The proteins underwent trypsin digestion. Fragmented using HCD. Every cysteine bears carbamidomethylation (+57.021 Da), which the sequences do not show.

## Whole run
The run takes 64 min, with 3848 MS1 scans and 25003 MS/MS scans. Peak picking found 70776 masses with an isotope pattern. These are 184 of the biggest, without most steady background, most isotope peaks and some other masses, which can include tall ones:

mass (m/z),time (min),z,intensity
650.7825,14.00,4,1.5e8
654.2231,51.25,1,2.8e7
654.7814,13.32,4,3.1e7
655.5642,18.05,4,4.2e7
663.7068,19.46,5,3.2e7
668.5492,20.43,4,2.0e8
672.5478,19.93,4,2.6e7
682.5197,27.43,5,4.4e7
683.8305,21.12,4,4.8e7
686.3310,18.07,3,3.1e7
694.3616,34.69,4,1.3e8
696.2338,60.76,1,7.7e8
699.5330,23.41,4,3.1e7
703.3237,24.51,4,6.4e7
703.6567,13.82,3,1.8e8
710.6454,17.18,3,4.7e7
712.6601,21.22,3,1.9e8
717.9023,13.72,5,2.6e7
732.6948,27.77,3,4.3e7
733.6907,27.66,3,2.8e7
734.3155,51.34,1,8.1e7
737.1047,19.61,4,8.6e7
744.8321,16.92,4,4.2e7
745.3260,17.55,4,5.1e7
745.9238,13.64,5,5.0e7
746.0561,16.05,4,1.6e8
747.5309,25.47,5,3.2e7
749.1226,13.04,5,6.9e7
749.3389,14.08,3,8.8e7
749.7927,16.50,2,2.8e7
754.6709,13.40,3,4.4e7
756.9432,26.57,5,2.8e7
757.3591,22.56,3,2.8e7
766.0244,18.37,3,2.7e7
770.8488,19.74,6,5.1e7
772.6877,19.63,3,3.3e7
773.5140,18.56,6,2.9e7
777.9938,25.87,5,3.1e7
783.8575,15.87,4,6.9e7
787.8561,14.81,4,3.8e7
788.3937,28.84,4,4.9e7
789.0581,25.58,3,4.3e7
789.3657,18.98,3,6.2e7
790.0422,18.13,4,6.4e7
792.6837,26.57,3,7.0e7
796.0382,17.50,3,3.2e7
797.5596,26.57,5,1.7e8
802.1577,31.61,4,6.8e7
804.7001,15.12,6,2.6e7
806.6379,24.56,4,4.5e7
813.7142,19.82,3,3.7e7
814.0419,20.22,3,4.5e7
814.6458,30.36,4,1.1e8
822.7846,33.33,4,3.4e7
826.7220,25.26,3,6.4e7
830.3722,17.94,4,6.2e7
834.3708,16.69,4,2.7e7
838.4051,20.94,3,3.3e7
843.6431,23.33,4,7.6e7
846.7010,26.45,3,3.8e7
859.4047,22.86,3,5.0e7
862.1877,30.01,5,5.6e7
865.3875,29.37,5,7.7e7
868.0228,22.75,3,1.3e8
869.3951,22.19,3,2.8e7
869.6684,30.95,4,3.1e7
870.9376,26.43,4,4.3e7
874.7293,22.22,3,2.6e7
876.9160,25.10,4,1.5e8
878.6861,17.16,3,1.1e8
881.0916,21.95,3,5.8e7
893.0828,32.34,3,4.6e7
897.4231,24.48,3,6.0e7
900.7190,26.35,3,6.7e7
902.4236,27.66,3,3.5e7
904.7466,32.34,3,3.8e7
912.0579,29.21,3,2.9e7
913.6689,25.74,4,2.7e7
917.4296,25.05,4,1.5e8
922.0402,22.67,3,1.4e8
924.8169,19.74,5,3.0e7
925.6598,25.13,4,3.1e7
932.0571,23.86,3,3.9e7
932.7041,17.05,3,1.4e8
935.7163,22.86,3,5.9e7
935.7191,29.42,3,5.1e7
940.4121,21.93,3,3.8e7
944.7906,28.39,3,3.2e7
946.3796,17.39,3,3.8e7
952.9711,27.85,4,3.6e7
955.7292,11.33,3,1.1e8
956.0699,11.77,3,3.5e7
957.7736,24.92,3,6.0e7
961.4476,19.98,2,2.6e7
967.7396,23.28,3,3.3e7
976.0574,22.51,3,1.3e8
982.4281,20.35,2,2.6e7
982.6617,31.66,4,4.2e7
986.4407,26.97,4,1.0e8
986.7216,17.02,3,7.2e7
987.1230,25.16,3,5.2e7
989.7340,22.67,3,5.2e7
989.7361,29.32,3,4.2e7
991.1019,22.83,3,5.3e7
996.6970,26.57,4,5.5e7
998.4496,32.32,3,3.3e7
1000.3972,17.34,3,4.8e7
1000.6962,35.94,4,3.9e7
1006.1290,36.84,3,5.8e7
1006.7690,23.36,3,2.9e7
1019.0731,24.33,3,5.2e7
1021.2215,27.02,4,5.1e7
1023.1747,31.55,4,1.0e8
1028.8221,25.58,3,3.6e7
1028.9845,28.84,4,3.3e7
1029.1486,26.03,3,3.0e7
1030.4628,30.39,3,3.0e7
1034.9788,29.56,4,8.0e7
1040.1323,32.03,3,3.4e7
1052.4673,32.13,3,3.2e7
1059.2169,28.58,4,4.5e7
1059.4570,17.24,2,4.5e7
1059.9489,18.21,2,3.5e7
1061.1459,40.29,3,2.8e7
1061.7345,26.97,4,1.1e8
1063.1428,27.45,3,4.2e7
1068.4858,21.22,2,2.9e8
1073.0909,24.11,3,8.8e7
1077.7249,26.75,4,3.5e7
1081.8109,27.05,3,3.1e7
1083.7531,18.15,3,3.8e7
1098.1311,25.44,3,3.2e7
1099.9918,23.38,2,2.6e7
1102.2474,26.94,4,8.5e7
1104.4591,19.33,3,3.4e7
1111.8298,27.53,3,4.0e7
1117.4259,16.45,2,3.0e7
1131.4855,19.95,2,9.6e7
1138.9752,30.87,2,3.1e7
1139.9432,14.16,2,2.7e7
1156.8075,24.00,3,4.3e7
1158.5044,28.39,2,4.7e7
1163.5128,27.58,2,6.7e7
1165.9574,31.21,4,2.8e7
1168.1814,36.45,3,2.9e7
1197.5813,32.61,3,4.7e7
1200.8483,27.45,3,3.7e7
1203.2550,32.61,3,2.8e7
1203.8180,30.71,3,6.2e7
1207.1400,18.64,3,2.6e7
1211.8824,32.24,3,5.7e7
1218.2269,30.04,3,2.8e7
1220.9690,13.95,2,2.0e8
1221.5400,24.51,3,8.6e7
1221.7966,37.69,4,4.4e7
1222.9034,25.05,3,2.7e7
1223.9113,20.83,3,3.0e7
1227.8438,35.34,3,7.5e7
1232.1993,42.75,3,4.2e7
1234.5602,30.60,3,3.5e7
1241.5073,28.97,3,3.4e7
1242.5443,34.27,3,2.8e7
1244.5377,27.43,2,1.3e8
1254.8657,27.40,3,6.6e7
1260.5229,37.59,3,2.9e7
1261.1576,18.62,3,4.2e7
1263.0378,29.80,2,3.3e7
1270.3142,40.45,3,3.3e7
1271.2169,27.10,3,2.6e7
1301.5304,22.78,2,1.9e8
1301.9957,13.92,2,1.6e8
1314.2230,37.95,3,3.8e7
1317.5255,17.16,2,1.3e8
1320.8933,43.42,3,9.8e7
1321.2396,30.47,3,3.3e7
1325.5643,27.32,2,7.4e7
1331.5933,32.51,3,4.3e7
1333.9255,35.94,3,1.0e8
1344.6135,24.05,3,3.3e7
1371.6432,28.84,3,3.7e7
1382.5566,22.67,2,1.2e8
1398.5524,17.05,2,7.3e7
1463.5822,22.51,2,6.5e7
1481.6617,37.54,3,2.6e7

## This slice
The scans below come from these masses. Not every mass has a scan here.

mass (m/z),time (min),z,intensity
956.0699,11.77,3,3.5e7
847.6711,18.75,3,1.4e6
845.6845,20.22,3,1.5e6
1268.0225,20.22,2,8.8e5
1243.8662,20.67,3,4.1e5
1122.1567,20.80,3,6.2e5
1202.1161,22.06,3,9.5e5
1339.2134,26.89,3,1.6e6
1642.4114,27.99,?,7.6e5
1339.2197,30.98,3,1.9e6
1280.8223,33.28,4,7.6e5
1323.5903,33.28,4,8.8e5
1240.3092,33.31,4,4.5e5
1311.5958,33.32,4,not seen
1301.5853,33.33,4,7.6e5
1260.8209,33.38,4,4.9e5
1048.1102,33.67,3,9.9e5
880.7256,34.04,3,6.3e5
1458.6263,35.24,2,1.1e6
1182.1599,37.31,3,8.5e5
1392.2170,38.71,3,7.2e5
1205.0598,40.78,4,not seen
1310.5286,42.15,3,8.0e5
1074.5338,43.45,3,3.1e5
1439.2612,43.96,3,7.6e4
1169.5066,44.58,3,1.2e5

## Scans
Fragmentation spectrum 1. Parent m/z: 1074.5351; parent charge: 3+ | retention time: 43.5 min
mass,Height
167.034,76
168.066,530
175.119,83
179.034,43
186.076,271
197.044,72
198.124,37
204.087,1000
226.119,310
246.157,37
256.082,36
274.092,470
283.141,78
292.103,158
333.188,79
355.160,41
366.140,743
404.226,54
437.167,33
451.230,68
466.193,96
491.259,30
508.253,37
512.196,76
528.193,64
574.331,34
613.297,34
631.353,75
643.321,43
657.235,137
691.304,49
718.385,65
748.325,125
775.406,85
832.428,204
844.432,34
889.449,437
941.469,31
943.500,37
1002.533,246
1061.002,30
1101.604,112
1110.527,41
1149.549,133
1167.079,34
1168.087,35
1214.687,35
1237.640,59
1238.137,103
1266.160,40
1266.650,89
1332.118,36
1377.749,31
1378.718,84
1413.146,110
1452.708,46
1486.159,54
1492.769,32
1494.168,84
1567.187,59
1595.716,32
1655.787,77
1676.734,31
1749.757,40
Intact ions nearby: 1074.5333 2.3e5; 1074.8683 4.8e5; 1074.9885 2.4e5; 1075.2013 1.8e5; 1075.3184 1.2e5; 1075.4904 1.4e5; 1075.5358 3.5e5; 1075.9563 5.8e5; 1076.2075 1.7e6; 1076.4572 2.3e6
Fragment ions: 175.119 -> y1, 246.157 -> y2, 283.141 -> internal PQG, 333.188 -> y3, 355.160 -> internal EPQ, 404.226 -> y4, 437.167 -> internal ASYD, 451.230 -> internal PQPQ, 466.193 -> b4, 491.259 -> internal PPPAAG, 508.253 -> internal PQPQG, 574.331 -> y6, 631.353 -> y7, 691.304 -> b6, 718.385 -> y8, 748.325 -> b7, 775.406 -> y9, 832.428 -> y10, 889.449 -> y11, 1002.533 -> y12, 1101.604 -> y13, 1110.527 -> b11, 1214.687 -> y14, 1237.640 -> y27++, 1238.137 -> y27++ isotope, 1266.160 -> y28++, 1266.650 -> y28++ isotope, 1377.749 -> y15, 1492.769 -> y16
Best match: (pyro)-QEPQPQGPPPAAGAVASYDYLVIGGGSGGLASAR
Chance of being right: 0.99

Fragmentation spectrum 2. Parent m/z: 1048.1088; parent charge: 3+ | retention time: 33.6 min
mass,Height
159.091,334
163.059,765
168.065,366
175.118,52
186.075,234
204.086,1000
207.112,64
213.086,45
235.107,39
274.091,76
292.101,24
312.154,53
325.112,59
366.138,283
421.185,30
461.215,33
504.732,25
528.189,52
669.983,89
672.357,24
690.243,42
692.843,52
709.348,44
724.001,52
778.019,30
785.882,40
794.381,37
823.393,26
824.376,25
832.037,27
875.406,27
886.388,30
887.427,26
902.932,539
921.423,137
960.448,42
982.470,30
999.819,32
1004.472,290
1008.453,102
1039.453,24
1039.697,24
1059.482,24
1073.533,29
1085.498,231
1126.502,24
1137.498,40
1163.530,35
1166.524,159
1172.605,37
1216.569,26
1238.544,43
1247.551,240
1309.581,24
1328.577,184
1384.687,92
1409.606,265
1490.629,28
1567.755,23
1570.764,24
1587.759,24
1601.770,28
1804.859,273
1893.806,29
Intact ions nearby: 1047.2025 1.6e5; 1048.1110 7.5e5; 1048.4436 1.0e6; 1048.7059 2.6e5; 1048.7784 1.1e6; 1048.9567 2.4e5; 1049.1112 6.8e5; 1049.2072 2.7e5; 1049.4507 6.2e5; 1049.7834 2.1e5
Fragment ions: 159.091 -> W immonium, 168.065 -> oxonium HexNAc-2H2O, 175.118 -> y1, 186.075 -> oxonium HexNAc-H2O, 204.086 -> oxonium HexNAc, 207.112 -> a2, 213.086 -> internal PD, 235.107 -> b2, 312.154 -> internal PDV, 366.138 -> oxonium HexHexNAc, 421.185 -> b3, 528.189 -> oxonium Hex2HexNAc, 669.983 -> Y2+++, 724.001 -> Y3+++, 778.019 -> Y4+++, 832.037 -> Y5+++, 902.932 -> Y1++, 982.470 -> b8, 1004.472 -> Y2++, 1085.498 -> Y3++, 1166.524 -> Y4++, 1216.569 -> b10, 1247.551 -> Y5++, 1601.770 -> Y0, 1804.859 -> Y1
Best match: AYWPDVIHSFPNR carrying about 1541 Da of N-glycan of unsettled composition
Chance of being right: 0.90

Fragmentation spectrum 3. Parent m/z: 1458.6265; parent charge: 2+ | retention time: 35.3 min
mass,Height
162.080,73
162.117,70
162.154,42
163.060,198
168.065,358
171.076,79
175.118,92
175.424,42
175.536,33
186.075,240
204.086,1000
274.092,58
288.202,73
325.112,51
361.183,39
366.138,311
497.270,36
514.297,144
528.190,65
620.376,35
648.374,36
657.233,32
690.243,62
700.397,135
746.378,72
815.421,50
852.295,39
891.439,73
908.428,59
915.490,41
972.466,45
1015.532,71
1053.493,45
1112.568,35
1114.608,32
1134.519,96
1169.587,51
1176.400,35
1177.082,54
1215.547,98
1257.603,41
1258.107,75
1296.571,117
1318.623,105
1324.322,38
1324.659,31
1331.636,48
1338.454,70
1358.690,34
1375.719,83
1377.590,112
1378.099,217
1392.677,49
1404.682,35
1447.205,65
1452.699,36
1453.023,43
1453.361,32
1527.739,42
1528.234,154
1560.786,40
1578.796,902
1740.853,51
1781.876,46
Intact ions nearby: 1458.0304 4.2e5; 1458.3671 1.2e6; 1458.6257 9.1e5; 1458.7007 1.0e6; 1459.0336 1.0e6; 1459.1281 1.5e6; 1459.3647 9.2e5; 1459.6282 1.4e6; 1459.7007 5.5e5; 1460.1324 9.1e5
Fragment ions: 168.065 -> oxonium HexNAc-2H2O, 175.118 -> y1, 186.075 -> oxonium HexNAc-H2O, 204.086 -> oxonium HexNAc, 288.202 -> y2, 361.183 -> b3, 366.138 -> oxonium HexHexNAc, 497.270 -> y4-NH3, 514.297 -> y4, 528.190 -> oxonium Hex2HexNAc, 700.397 -> y6, 815.421 -> y7, 891.439 -> Y2++, 972.466 -> Y3++, 1015.532 -> y9, 1053.493 -> Y4++, 1114.608 -> y10, 1134.519 -> Y5++, 1375.719 -> Y0, 1578.796 -> Y1, 1781.876 -> Y2
Best match: FNVSLDSVPELR carrying about 1541 Da of N-glycan of unsettled composition
Chance of being right: 0.90

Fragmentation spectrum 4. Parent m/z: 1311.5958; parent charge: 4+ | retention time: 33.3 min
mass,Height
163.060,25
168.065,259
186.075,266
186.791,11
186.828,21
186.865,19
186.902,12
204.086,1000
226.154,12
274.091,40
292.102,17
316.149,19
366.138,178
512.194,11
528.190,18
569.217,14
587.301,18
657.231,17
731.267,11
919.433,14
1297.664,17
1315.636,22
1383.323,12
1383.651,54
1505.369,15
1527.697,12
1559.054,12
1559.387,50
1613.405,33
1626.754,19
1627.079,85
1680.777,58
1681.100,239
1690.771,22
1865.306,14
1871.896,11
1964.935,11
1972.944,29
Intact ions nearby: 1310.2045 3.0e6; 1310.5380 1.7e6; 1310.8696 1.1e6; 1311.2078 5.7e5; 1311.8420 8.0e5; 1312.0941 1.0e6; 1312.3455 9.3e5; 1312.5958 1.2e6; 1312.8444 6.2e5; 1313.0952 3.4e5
Fragment ions: nothing assigned
Best match: no peptide assigned

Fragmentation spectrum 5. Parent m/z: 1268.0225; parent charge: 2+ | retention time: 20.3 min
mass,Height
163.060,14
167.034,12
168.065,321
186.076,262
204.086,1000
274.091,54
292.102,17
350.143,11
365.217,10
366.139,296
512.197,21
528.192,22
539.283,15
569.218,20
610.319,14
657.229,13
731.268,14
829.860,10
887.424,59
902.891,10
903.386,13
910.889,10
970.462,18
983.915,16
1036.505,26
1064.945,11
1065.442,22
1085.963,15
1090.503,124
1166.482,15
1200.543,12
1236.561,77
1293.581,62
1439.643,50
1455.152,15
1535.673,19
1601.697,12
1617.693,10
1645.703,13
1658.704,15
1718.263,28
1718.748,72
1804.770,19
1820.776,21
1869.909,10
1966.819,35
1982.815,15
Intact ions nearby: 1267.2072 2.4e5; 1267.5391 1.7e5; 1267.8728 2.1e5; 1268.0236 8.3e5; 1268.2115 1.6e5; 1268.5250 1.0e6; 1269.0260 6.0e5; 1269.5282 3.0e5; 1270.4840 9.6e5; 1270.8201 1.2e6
Fragment ions: 168.065 -> oxonium HexNAc-2H2O, 186.076 -> oxonium HexNAc-H2O, 204.086 -> oxonium HexNAc, 365.217 -> y3, 366.139 -> oxonium HexHexNAc, 512.197 -> oxonium HexHexNAcFuc, 528.192 -> oxonium Hex2HexNAc, 539.283 -> y5, 610.319 -> y6, 887.424 -> Y0, 1090.503 -> Y1, 1236.561 -> Y1+Fuc, 1293.581 -> Y2, 1439.643 -> Y2+Fuc, 1617.693 -> Y4
Best match: YNASSFAK carrying about 1648 Da of N-glycan of unsettled composition
Chance of being right: 0.90

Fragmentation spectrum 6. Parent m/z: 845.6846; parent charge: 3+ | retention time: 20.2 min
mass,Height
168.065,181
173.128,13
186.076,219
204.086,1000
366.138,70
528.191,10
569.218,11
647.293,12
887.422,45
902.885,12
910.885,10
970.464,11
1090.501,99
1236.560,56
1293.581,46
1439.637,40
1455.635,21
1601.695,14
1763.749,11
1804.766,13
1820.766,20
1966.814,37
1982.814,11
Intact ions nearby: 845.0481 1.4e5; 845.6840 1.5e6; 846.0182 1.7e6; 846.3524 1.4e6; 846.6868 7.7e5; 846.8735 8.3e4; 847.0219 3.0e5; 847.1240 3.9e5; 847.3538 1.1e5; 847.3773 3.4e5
Fragment ions: nothing assigned
Best match: none found

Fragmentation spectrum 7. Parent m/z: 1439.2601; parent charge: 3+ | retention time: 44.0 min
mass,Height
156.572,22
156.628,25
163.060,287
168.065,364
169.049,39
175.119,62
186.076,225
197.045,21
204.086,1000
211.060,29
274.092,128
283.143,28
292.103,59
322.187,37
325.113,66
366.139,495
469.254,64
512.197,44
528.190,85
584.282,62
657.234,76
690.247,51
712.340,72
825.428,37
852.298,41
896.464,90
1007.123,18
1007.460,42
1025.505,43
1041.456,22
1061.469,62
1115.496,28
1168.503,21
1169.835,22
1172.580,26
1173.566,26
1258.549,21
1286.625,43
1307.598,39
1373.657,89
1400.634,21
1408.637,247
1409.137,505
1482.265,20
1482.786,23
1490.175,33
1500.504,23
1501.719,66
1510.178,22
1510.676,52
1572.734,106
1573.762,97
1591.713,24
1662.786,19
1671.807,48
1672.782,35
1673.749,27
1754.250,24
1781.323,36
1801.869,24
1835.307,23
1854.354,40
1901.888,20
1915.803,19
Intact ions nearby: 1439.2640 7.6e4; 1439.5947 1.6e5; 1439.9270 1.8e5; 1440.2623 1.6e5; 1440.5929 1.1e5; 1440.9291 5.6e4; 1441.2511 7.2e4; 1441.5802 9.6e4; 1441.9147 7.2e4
Fragment ions: 168.065 -> oxonium HexNAc-2H2O, 175.119 -> y1, 186.076 -> oxonium HexNAc-H2O, 204.086 -> oxonium HexNAc, 283.143 -> a2, 322.187 -> y2, 366.139 -> oxonium HexHexNAc, 469.254 -> y3, 528.190 -> oxonium Hex2HexNAc, 584.282 -> y4, 712.340 -> y5, 825.428 -> y6, 896.464 -> y7, 1007.123 -> Y2+++, 1007.460 -> Y2+++ isotope, 1025.505 -> y8, 1041.456 -> b9, 1172.580 -> y9, 1286.625 -> y10, 1373.657 -> y11, 1408.637 -> Y1++, 1409.137 -> Y1++ isotope, 1501.719 -> y12, 1510.178 -> Y2++, 1510.676 -> Y2++ isotope, 1572.734 -> y13, 1671.807 -> y14, 1901.888 -> b17
Best match: FYATNDTEVAQSNFEALQDFFR with an N-glycan of about 1703 Da, composition not settled
Chance of being right: 0.90

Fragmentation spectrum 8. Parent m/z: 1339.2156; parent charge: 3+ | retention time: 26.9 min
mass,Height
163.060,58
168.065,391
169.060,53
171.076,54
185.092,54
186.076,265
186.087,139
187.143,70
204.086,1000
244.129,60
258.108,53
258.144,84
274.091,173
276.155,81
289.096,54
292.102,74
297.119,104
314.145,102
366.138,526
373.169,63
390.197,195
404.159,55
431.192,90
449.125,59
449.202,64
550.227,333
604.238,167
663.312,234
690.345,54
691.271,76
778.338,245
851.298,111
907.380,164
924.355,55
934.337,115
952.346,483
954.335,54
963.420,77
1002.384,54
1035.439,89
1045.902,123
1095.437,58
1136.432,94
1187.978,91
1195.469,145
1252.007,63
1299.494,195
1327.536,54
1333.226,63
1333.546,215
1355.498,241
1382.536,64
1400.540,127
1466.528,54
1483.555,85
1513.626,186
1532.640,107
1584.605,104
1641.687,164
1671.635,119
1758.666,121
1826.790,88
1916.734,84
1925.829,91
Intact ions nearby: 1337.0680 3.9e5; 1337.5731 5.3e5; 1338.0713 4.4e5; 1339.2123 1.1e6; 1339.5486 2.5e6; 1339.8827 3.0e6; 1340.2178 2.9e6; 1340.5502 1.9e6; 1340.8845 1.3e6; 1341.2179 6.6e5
Fragment ions: 185.092 -> internal PS, 186.087 -> internal QG, 244.129 -> b2, 258.108 -> internal QE, 258.144 -> y2-H2O, 276.155 -> y2, 289.096 -> internal QC, 314.145 -> internal QGQ, 373.169 -> y3-NH3, 390.197 -> y3, 404.159 -> b3, 449.125 -> internal QCC, 449.202 -> internal TPSY, 550.227 -> y4, 604.238 -> b5, 663.312 -> y5, 690.345 -> internal PSYTLQ, 691.271 -> b6, 778.338 -> y6, 851.298 -> b7, 907.380 -> y7, 924.355 -> a8, 934.337 -> b8-H2O, 952.346 -> b8, 963.420 -> b17++, 1002.384 -> y17++, 1035.439 -> y8, 1045.902 -> y18++, 1095.437 -> y19++, 1136.432 -> b10, 1187.978 -> y21++, 1195.469 -> y9, 1252.007 -> y22++, 1299.494 -> b11, 1333.546 -> precursor-NH3+++, 1355.498 -> y10, 1382.536 -> b12-H2O, 1400.540 -> b12, 1466.528 -> y11-NH3, 1483.555 -> y11, 1513.626 -> b13, 1532.640 -> y27++, 1584.605 -> y12, 1641.687 -> b14, 1671.635 -> y13, 1758.666 -> y14, 1916.734 -> y16, 1925.829 -> b17
Best match: KDCAESCTPSYTLQGQVSSGTSSTQCCQEDLCNEK
Chance of being right: 0.99

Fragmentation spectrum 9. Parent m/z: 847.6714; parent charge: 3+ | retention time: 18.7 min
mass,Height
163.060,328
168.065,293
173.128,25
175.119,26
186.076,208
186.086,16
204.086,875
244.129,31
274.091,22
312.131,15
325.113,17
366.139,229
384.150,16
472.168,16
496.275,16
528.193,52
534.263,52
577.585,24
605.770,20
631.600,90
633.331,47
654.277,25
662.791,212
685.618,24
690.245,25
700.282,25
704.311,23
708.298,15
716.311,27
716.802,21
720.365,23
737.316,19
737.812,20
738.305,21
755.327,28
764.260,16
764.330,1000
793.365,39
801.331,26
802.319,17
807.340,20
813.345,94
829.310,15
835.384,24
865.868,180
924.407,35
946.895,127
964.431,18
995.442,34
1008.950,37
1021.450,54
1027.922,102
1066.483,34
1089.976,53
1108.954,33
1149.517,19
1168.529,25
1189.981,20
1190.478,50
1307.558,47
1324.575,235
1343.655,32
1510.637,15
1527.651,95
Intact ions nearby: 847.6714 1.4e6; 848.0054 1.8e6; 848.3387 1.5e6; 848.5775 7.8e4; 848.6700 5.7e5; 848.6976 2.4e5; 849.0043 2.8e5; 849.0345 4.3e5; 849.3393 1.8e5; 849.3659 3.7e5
Fragment ions: 168.065 -> oxonium HexNAc-2H2O, 186.076 -> oxonium HexNAc-H2O, 204.086 -> oxonium HexNAc, 312.131 -> b4-H2O, 366.139 -> oxonium HexHexNAc, 384.150 -> b5-NH3, 496.275 -> y4, 528.193 -> oxonium Hex2HexNAc, 577.585 -> Y2+++, 605.770 -> y11++, 631.600 -> Y3+++, 633.331 -> y5, 662.791 -> Y0++, 685.618 -> Y4+++, 764.330 -> Y1++, 793.365 -> y6, 829.310 -> b8, 865.868 -> Y2++, 924.407 -> y7, 946.895 -> Y3++, 995.442 -> y8, 1027.922 -> Y4++, 1066.483 -> y9, 1108.954 -> Y5++, 1324.575 -> Y0, 1527.651 -> Y1
Best match: N(HexNAc2Hex5)GSAAMCHFTTK
Chance of being right: 0.90

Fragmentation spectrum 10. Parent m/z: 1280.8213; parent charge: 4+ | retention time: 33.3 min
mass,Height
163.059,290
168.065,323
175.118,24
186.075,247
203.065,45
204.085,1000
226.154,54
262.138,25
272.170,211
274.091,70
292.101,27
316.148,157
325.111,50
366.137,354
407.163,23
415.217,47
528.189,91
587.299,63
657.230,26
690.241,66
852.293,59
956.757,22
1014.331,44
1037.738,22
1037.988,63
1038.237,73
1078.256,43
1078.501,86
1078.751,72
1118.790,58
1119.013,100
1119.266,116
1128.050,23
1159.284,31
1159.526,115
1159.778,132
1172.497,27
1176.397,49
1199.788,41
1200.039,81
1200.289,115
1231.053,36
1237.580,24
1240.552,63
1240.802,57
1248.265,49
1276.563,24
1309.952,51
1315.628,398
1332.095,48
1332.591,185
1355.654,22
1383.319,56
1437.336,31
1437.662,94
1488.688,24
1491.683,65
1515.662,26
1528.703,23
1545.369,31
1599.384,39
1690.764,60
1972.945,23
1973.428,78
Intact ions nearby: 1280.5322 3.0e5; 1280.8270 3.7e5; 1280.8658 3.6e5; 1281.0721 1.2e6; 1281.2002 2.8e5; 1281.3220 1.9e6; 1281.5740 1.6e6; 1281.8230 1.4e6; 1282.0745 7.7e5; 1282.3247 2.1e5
Fragment ions: 168.065 -> oxonium HexNAc-2H2O, 186.075 -> oxonium HexNAc-H2O, 203.065 -> b2, 204.085 -> oxonium HexNAc, 226.154 -> internal PK, 262.138 -> y2, 316.148 -> b3, 366.137 -> oxonium HexHexNAc, 415.217 -> b4, 528.189 -> oxonium Hex2HexNAc, 587.299 -> y5, 1037.738 -> Y2++++, 1037.988 -> Y2++++ isotope, 1038.237 -> Y2++++ 2nd isotope, 1078.256 -> Y3++++, 1078.501 -> Y3++++ isotope, 1078.751 -> Y3++++ 2nd isotope, 1128.050 -> b20++, 1159.284 -> Y5++++, 1159.526 -> Y5++++ isotope, 1159.778 -> Y5++++ 2nd isotope, 1315.628 -> Y1+++, 1383.319 -> Y2+++, 1437.336 -> Y3+++, 1437.662 -> Y3+++ isotope, 1545.369 -> Y5+++, 1690.764 -> b15
Best match: SDLVNEEATGQFHVYPELPKPSISSNNSNPVEDK with an N-glycan of about 1378 Da, composition not settled
Chance of being right: 0.90

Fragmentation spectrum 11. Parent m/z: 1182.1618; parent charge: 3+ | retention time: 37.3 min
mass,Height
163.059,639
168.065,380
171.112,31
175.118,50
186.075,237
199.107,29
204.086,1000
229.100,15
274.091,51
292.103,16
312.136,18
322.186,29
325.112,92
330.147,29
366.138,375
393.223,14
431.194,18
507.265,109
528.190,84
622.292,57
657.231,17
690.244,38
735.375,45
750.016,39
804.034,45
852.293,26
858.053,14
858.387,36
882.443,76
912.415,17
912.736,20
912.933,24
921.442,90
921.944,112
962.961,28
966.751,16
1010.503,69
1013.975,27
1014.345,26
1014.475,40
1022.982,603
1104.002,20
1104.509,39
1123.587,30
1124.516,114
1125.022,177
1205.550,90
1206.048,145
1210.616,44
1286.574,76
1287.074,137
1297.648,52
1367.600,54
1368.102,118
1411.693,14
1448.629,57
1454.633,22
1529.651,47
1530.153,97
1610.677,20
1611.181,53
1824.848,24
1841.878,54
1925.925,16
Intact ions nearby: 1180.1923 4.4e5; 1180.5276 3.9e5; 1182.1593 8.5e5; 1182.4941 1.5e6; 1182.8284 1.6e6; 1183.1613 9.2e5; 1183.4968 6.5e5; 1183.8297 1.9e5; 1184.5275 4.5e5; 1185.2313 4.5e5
Fragment ions: 168.065 -> oxonium HexNAc-2H2O, 171.112 -> a2, 175.118 -> y1, 186.075 -> oxonium HexNAc-H2O, 199.107 -> b2, 204.086 -> oxonium HexNAc, 229.100 -> internal PM, 312.136 -> b3-H2O, 322.186 -> y2, 330.147 -> b3, 366.138 -> oxonium HexHexNAc, 393.223 -> y3, 431.194 -> b4, 507.265 -> y4, 528.190 -> oxonium Hex2HexNAc, 622.292 -> y5, 735.375 -> y6, 750.016 -> Y2+++, 804.034 -> Y3+++, 858.053 -> Y4+++, 858.387 -> Y4+++ isotope, 882.443 -> y7, 921.442 -> Y0++, 921.944 -> Y0++ isotope, 1010.503 -> y8, 1022.982 -> Y1++, 1123.587 -> y9, 1124.516 -> Y2++, 1125.022 -> Y2++ isotope, 1205.550 -> Y3++, 1206.048 -> Y3++ isotope, 1210.616 -> y10, 1286.574 -> Y4++, 1287.074 -> Y4++ isotope, 1297.648 -> y11, 1367.600 -> Y5++, 1368.102 -> Y5++ isotope, 1411.693 -> y12, 1841.878 -> Y0
Best match: TPMTNSSIQFLDNAFR, glycosylated (about 1703 Da of glycan, composition uncertain)
Chance of being right: 0.90

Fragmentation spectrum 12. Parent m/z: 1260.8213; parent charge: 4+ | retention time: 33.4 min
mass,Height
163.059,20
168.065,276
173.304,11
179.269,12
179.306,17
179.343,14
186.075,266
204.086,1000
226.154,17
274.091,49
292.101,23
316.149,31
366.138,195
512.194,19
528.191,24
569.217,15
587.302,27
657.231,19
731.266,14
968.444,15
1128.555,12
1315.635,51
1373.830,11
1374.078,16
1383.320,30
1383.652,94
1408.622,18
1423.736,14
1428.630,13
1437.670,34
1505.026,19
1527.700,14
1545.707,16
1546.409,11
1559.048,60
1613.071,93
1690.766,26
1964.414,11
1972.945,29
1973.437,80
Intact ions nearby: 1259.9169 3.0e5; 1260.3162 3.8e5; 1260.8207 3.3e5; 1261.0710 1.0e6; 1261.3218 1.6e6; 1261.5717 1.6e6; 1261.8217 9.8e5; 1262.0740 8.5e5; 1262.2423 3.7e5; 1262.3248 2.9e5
Fragment ions: nothing assigned
Best match: unidentified

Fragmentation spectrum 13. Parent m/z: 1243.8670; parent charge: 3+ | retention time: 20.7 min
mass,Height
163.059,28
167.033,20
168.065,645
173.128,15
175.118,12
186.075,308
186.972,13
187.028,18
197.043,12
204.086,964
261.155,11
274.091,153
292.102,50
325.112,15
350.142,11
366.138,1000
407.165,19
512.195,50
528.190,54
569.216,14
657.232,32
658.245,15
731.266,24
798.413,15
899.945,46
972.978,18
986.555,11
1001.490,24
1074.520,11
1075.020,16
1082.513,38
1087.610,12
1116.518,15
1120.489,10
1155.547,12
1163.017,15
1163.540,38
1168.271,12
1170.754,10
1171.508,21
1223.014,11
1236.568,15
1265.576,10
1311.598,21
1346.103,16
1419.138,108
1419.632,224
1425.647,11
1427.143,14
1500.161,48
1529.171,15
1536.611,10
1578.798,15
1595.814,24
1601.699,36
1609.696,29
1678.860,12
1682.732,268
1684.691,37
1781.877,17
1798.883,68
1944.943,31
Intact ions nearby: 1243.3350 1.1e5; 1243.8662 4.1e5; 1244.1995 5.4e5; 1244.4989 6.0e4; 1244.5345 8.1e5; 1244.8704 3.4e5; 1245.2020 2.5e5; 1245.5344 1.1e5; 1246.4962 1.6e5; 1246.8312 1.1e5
Fragment ions: 168.065 -> oxonium HexNAc-2H2O, 186.075 -> oxonium HexNAc-H2O, 204.086 -> oxonium HexNAc, 261.155 -> y2, 366.138 -> oxonium HexHexNAc, 512.195 -> oxonium HexHexNAcFuc, 528.190 -> oxonium Hex2HexNAc, 798.413 -> Y0++, 899.945 -> Y1++, 972.978 -> Y1+Fuc++, 986.555 -> y10, 1001.490 -> Y2++, 1074.520 -> Y2+Fuc++, 1075.020 -> Y2+Fuc++ isotope, 1082.513 -> Y3++, 1087.610 -> y11, 1163.540 -> Y4++, 1595.814 -> Y0, 1798.883 -> Y1, 1944.943 -> Y1+Fuc
Best match: EAGNHTSGAGLVQINK plus an N-glycan near 2134 Da; its composition is open
Chance of being right: 0.90

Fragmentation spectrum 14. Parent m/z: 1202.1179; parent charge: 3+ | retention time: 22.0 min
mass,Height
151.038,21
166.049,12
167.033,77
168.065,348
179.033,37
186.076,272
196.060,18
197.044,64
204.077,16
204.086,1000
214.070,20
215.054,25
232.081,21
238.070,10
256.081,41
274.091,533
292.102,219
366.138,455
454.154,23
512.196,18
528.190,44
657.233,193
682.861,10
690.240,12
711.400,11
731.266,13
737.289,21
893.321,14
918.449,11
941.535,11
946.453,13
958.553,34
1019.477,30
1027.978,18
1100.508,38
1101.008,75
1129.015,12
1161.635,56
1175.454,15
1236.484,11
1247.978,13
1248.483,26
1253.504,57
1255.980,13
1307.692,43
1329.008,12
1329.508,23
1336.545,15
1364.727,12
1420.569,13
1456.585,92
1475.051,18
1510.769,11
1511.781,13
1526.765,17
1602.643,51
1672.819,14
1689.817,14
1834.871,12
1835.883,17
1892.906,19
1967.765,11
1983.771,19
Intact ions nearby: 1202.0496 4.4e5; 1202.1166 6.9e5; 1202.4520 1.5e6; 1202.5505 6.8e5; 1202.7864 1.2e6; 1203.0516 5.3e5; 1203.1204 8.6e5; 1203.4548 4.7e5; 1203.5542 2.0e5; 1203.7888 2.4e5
Fragment ions: nothing assigned
Best match: no reliable match

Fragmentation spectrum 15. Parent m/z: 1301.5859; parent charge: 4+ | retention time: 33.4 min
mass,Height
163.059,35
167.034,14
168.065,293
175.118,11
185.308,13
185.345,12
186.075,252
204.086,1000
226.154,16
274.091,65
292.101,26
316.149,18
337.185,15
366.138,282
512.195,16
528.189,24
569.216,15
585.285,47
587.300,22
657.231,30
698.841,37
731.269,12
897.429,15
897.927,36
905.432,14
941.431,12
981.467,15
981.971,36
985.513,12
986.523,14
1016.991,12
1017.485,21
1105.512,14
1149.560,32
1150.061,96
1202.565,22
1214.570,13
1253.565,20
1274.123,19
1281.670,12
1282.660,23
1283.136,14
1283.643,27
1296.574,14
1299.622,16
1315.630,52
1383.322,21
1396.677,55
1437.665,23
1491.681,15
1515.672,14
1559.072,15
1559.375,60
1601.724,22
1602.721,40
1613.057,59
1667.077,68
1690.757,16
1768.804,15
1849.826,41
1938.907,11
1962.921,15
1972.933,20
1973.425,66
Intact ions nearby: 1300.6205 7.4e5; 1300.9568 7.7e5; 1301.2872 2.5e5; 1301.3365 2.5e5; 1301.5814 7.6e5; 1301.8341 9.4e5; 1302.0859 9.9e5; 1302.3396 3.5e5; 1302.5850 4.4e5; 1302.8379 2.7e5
Fragment ions: nothing assigned
Best match: unidentified

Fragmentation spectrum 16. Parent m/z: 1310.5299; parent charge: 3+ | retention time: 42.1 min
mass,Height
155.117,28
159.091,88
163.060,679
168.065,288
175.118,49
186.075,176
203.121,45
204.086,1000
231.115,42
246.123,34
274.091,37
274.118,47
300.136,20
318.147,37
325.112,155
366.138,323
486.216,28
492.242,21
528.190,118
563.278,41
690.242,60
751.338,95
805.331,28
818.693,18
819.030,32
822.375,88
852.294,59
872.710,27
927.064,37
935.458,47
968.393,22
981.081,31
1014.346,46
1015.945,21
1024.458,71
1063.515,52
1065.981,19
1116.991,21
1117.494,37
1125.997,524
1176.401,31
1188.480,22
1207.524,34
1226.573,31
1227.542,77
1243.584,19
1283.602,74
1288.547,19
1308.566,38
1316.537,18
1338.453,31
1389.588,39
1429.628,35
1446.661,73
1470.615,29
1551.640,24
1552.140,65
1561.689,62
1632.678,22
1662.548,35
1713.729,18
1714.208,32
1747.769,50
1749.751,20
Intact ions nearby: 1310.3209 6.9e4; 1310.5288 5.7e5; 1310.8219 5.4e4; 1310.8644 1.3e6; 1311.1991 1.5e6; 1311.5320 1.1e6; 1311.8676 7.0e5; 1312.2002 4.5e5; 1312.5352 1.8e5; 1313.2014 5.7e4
Fragment ions: 159.091 -> W immonium, 168.065 -> oxonium HexNAc-2H2O, 175.118 -> y1, 186.075 -> oxonium HexNAc-H2O, 203.121 -> a2, 204.086 -> oxonium HexNAc, 231.115 -> b2, 246.123 -> y4++, 274.091 -> oxonium NeuAc-H2O, 274.118 -> internal SW, 300.136 -> b3-H2O, 318.147 -> b3, 366.138 -> oxonium HexHexNAc, 486.216 -> b4-H2O, 528.190 -> oxonium Hex2HexNAc, 805.331 -> b6, 818.693 -> Y2+++, 819.030 -> Y2+++ isotope, 872.710 -> Y3+++, 968.393 -> b7, 1024.458 -> Y0++, 1125.997 -> Y1++, 1188.480 -> b9, 1227.542 -> Y2++, 1243.584 -> y11, 1288.547 -> a10, 1308.566 -> Y3++, 1316.537 -> b10, 1389.588 -> Y4++, 1429.628 -> b11, 1470.615 -> Y5++, 1713.729 -> y14-NH3
Best match: VMSWWDYGYQIAGMANR with an N-glycan of about 1882 Da, composition not settled
Chance of being right: 0.90

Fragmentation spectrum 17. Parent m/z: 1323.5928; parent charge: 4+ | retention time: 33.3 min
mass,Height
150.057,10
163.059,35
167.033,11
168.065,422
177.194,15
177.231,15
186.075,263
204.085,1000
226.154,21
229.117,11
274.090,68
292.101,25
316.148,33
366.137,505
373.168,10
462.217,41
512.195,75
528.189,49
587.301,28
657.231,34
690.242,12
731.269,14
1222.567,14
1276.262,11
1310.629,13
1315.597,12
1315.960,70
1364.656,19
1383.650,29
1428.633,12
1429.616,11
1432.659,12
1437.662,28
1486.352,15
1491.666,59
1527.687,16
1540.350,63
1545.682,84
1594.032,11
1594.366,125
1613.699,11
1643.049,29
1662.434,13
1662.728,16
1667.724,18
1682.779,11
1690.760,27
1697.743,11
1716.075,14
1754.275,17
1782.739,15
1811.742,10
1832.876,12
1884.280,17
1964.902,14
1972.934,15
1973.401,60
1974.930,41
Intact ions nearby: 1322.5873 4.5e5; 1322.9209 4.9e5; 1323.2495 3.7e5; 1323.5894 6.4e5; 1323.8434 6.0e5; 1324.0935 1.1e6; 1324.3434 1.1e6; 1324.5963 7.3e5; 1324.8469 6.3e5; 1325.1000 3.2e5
Fragment ions: nothing assigned
Best match: not identified

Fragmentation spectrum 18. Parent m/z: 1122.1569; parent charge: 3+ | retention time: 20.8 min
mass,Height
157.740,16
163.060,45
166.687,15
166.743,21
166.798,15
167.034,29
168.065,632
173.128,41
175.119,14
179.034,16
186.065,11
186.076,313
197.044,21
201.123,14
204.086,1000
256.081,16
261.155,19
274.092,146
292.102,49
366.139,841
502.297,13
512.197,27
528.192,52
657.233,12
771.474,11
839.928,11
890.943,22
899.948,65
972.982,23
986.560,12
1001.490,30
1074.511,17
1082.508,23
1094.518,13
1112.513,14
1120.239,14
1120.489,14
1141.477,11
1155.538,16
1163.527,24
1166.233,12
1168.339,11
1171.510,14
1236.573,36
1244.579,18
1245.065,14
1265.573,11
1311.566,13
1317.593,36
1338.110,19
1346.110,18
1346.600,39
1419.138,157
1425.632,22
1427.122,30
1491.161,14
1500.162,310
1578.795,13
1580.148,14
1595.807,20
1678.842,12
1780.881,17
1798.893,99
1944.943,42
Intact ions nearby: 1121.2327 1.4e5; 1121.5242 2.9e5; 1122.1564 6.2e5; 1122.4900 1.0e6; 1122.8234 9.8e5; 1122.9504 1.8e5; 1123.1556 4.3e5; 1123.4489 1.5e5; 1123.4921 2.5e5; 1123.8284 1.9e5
Fragment ions: 168.065 -> oxonium HexNAc-2H2O, 186.076 -> oxonium HexNAc-H2O, 204.086 -> oxonium HexNAc, 261.155 -> y2, 366.139 -> oxonium HexHexNAc, 502.297 -> y4, 512.197 -> oxonium HexHexNAcFuc, 528.192 -> oxonium Hex2HexNAc, 771.474 -> y7, 899.948 -> Y1++, 972.982 -> Y1+Fuc++, 986.560 -> y10, 1001.490 -> Y2++, 1074.511 -> Y2+Fuc++, 1082.508 -> Y3++, 1094.518 -> b12, 1595.807 -> Y0, 1798.893 -> Y1, 1944.943 -> Y1+Fuc
Best match: EAGNHTSGAGLVQINK with an N-glycan of about 1769 Da, composition not settled
Chance of being right: 0.90

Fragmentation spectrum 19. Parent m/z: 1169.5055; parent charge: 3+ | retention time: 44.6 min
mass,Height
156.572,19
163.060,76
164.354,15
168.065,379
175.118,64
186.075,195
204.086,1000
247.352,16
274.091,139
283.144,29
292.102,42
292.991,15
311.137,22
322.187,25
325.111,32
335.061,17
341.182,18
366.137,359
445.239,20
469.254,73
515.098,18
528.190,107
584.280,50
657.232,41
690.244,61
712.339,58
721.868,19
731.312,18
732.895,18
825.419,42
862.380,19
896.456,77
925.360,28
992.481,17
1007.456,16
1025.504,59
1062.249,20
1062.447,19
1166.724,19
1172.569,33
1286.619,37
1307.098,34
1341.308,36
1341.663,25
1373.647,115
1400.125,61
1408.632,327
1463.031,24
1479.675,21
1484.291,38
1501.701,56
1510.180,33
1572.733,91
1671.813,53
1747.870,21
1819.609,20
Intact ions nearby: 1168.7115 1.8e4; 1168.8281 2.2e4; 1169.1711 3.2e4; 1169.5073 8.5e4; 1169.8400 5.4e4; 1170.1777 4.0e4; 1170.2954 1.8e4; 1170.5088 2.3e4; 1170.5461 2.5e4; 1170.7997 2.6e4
Fragment ions: 168.065 -> oxonium HexNAc-2H2O, 175.118 -> y1, 186.075 -> oxonium HexNAc-H2O, 204.086 -> oxonium HexNAc, 283.144 -> a2, 311.137 -> b2, 322.187 -> y2, 366.137 -> oxonium HexHexNAc, 469.254 -> y3, 528.190 -> oxonium Hex2HexNAc, 584.280 -> y4, 712.339 -> y5, 825.419 -> y6, 896.456 -> y7, 925.360 -> b8-NH3, 1025.504 -> y8, 1172.569 -> y9, 1286.619 -> y10, 1307.098 -> Y0++, 1373.647 -> y11, 1408.632 -> Y1++, 1501.701 -> y12, 1510.180 -> Y2++, 1572.733 -> y13, 1671.813 -> y14
Best match: FYATNDTEVAQSNFEALQDFFR plus an N-glycan near 892 Da; its composition is open, taking the precursor as the M+1 isotope peak
Chance of being right: 0.90

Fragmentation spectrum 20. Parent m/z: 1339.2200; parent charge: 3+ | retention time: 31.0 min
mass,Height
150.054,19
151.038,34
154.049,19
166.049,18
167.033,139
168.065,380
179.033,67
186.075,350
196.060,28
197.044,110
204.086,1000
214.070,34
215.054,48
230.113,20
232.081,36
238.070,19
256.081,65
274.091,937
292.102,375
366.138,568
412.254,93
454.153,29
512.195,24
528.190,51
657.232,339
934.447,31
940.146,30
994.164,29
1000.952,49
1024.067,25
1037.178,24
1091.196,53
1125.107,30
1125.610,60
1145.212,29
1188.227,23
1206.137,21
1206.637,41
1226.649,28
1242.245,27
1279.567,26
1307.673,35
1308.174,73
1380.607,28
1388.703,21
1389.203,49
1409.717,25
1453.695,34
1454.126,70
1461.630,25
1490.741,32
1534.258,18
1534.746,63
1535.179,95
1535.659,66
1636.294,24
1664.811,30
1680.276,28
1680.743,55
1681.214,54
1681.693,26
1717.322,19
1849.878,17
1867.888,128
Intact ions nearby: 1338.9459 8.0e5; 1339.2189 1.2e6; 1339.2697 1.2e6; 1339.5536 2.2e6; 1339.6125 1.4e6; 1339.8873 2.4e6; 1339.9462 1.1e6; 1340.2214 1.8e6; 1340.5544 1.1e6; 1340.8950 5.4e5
Fragment ions: nothing assigned
Best match: unknown

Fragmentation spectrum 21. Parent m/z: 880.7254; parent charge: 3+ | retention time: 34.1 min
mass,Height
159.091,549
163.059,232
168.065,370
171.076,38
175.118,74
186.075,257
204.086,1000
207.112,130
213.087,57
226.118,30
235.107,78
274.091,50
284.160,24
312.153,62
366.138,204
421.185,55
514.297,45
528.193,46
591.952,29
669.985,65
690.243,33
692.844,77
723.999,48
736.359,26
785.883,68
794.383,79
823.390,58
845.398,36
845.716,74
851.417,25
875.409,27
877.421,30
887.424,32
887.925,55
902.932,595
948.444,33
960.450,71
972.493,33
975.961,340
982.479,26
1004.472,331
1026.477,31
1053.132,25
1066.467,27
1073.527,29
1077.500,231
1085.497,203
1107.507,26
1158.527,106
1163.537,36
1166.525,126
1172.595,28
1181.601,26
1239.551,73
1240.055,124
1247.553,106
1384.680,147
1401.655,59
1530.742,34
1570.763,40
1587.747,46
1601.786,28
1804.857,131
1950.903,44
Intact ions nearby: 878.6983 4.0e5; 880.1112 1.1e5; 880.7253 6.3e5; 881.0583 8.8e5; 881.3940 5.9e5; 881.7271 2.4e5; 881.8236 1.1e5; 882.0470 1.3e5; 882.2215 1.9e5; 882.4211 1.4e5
Fragment ions: 159.091 -> W immonium, 168.065 -> oxonium HexNAc-2H2O, 175.118 -> y1, 186.075 -> oxonium HexNAc-H2O, 204.086 -> oxonium HexNAc, 207.112 -> a2, 213.087 -> internal PD, 235.107 -> b2, 312.153 -> internal PDV, 366.138 -> oxonium HexHexNAc, 421.185 -> b3, 528.193 -> oxonium Hex2HexNAc, 669.985 -> Y2+++, 723.999 -> Y3+++, 902.932 -> Y1++, 975.961 -> Y1+Fuc++, 982.479 -> b8, 1004.472 -> Y2++, 1077.500 -> Y2+Fuc++, 1085.497 -> Y3++, 1166.525 -> Y4++, 1181.601 -> y10, 1247.553 -> Y5++, 1530.742 -> y12, 1601.786 -> Y0, 1804.857 -> Y1, 1950.903 -> Y1+Fuc
Best match: AYWPDVIHSFPN(HexNAc2Hex3Fuc1)R
Chance of being right: 0.90

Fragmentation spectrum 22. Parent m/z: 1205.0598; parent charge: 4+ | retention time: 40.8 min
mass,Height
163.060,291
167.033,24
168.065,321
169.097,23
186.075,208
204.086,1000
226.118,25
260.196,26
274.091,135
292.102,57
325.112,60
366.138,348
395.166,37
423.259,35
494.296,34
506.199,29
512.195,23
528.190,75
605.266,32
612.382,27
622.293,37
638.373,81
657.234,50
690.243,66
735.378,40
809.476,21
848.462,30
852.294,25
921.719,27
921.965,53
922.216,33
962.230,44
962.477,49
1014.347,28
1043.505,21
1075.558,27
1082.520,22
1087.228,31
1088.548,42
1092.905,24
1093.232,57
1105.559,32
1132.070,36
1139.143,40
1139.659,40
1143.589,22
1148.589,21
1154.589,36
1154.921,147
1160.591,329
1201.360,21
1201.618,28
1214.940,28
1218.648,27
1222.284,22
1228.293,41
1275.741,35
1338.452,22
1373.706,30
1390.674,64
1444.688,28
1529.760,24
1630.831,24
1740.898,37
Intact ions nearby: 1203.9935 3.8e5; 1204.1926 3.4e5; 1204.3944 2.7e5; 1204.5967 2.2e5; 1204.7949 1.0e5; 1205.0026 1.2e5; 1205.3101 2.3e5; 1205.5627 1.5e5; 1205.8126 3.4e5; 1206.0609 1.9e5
Fragment ions: 168.065 -> oxonium HexNAc-2H2O, 186.075 -> oxonium HexNAc-H2O, 204.086 -> oxonium HexNAc, 260.196 -> y2, 366.138 -> oxonium HexHexNAc, 395.166 -> b3, 423.259 -> y3, 494.296 -> y4, 506.199 -> b4-NH3, 528.190 -> oxonium Hex2HexNAc, 605.266 -> b5-NH3, 622.293 -> b5, 735.378 -> b6, 809.476 -> y7, 848.462 -> b7, 1092.905 -> Y0+++, 1093.232 -> Y0+++ isotope, 1105.559 -> b9, 1160.591 -> Y1+++, 1201.618 -> b10-NH3, 1218.648 -> b10, 1228.293 -> Y2+++
Best match: QEHQVLLQELPGSEHIEMLANATTLAYLK plus an N-glycan near 1541 Da; its composition is open
Chance of being right: 0.90

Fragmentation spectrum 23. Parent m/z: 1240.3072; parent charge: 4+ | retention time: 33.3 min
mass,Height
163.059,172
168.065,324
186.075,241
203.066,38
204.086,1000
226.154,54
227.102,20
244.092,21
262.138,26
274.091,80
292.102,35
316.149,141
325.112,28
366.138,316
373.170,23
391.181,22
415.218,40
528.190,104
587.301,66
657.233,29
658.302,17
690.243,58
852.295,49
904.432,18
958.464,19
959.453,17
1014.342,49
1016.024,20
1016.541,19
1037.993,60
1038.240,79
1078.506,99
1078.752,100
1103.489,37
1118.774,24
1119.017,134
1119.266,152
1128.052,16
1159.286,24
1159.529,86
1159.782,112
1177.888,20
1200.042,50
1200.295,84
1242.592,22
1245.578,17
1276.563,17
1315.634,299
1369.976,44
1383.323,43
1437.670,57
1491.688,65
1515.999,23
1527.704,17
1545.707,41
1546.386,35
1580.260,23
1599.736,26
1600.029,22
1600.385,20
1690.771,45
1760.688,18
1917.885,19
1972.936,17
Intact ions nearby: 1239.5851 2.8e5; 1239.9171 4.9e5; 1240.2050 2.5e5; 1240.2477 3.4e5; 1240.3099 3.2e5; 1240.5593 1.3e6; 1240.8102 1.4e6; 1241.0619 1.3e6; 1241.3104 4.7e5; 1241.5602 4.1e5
Fragment ions: 168.065 -> oxonium HexNAc-2H2O, 186.075 -> oxonium HexNAc-H2O, 203.066 -> b2, 204.086 -> oxonium HexNAc, 226.154 -> internal PK, 227.102 -> internal PE, 244.092 -> internal NE, 262.138 -> y2, 316.149 -> b3, 366.138 -> oxonium HexHexNAc, 373.170 -> y3-H2O, 391.181 -> y3, 415.218 -> b4, 528.190 -> oxonium Hex2HexNAc, 587.301 -> y5, 658.302 -> b6, 1103.489 -> y10, 1118.774 -> Y4++++, 1128.052 -> b20++, 1159.286 -> Y5++++, 1159.529 -> Y5++++ isotope, 1159.782 -> Y5++++ 2nd isotope, 1315.634 -> Y1+++, 1383.323 -> Y2+++, 1527.704 -> b14, 1690.771 -> b15, 1972.936 -> Y1++
Best match: SDLVNEEATGQFHVYPELPKPSISSNNSNPVEDK carrying about 1216 Da of N-glycan of unsettled composition
Chance of being right: 0.90

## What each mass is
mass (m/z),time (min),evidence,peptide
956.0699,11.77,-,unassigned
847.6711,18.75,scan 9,N(HexNAc2Hex5)GSAAMCHFTTK
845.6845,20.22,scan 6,unassigned
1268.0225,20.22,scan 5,"YNASSFAK with an N-glycan of about 1648 Da, composition not settled"
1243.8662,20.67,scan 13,EAGNHTSGAGLVQINK carrying about 2134 Da of N-glycan of unsettled composition
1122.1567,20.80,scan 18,"EAGNHTSGAGLVQINK with an N-glycan of about 1769 Da, composition not settled"
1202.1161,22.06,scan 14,unassigned
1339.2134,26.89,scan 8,KDCAESCTPSYTLQGQVSSGTSSTQCCQEDLCNEK
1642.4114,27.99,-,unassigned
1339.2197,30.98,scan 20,unassigned
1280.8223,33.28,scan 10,SDLVNEEATGQFHVYPELPKPSISSNNSNPVEDK plus an N-glycan near 1378 Da; its composition is open
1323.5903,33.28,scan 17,unassigned
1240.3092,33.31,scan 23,"SDLVNEEATGQFHVYPELPKPSISSNNSNPVEDK with an N-glycan of about 1216 Da, composition not settled"
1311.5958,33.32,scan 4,unassigned
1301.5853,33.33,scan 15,unassigned
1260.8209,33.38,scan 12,unassigned
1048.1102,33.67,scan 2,AYWPDVIHSFPNR carrying about 1541 Da of N-glycan of unsettled composition
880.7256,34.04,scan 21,AYWPDVIHSFPN(HexNAc2Hex3Fuc1)R
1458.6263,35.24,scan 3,"FNVSLDSVPELR with an N-glycan of about 1541 Da, composition not settled"
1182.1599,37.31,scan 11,TPMTNSSIQFLDNAFR carrying about 1703 Da of N-glycan of unsettled composition
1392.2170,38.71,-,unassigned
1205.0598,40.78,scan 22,"QEHQVLLQELPGSEHIEMLANATTLAYLK with an N-glycan of about 1541 Da, composition not settled"
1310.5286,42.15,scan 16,VMSWWDYGYQIAGMANR plus an N-glycan near 1882 Da; its composition is open
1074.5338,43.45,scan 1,(pyro)-QEPQPQGPPPAAGAVASYDYLVIGGGSGGLASAR
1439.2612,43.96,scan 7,"FYATNDTEVAQSNFEALQDFFR with an N-glycan of about 1703 Da, composition not settled"
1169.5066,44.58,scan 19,"FYATNDTEVAQSNFEALQDFFR with an N-glycan of about 892 Da, composition not settled, taking the precursor as the M+1 isotope peak"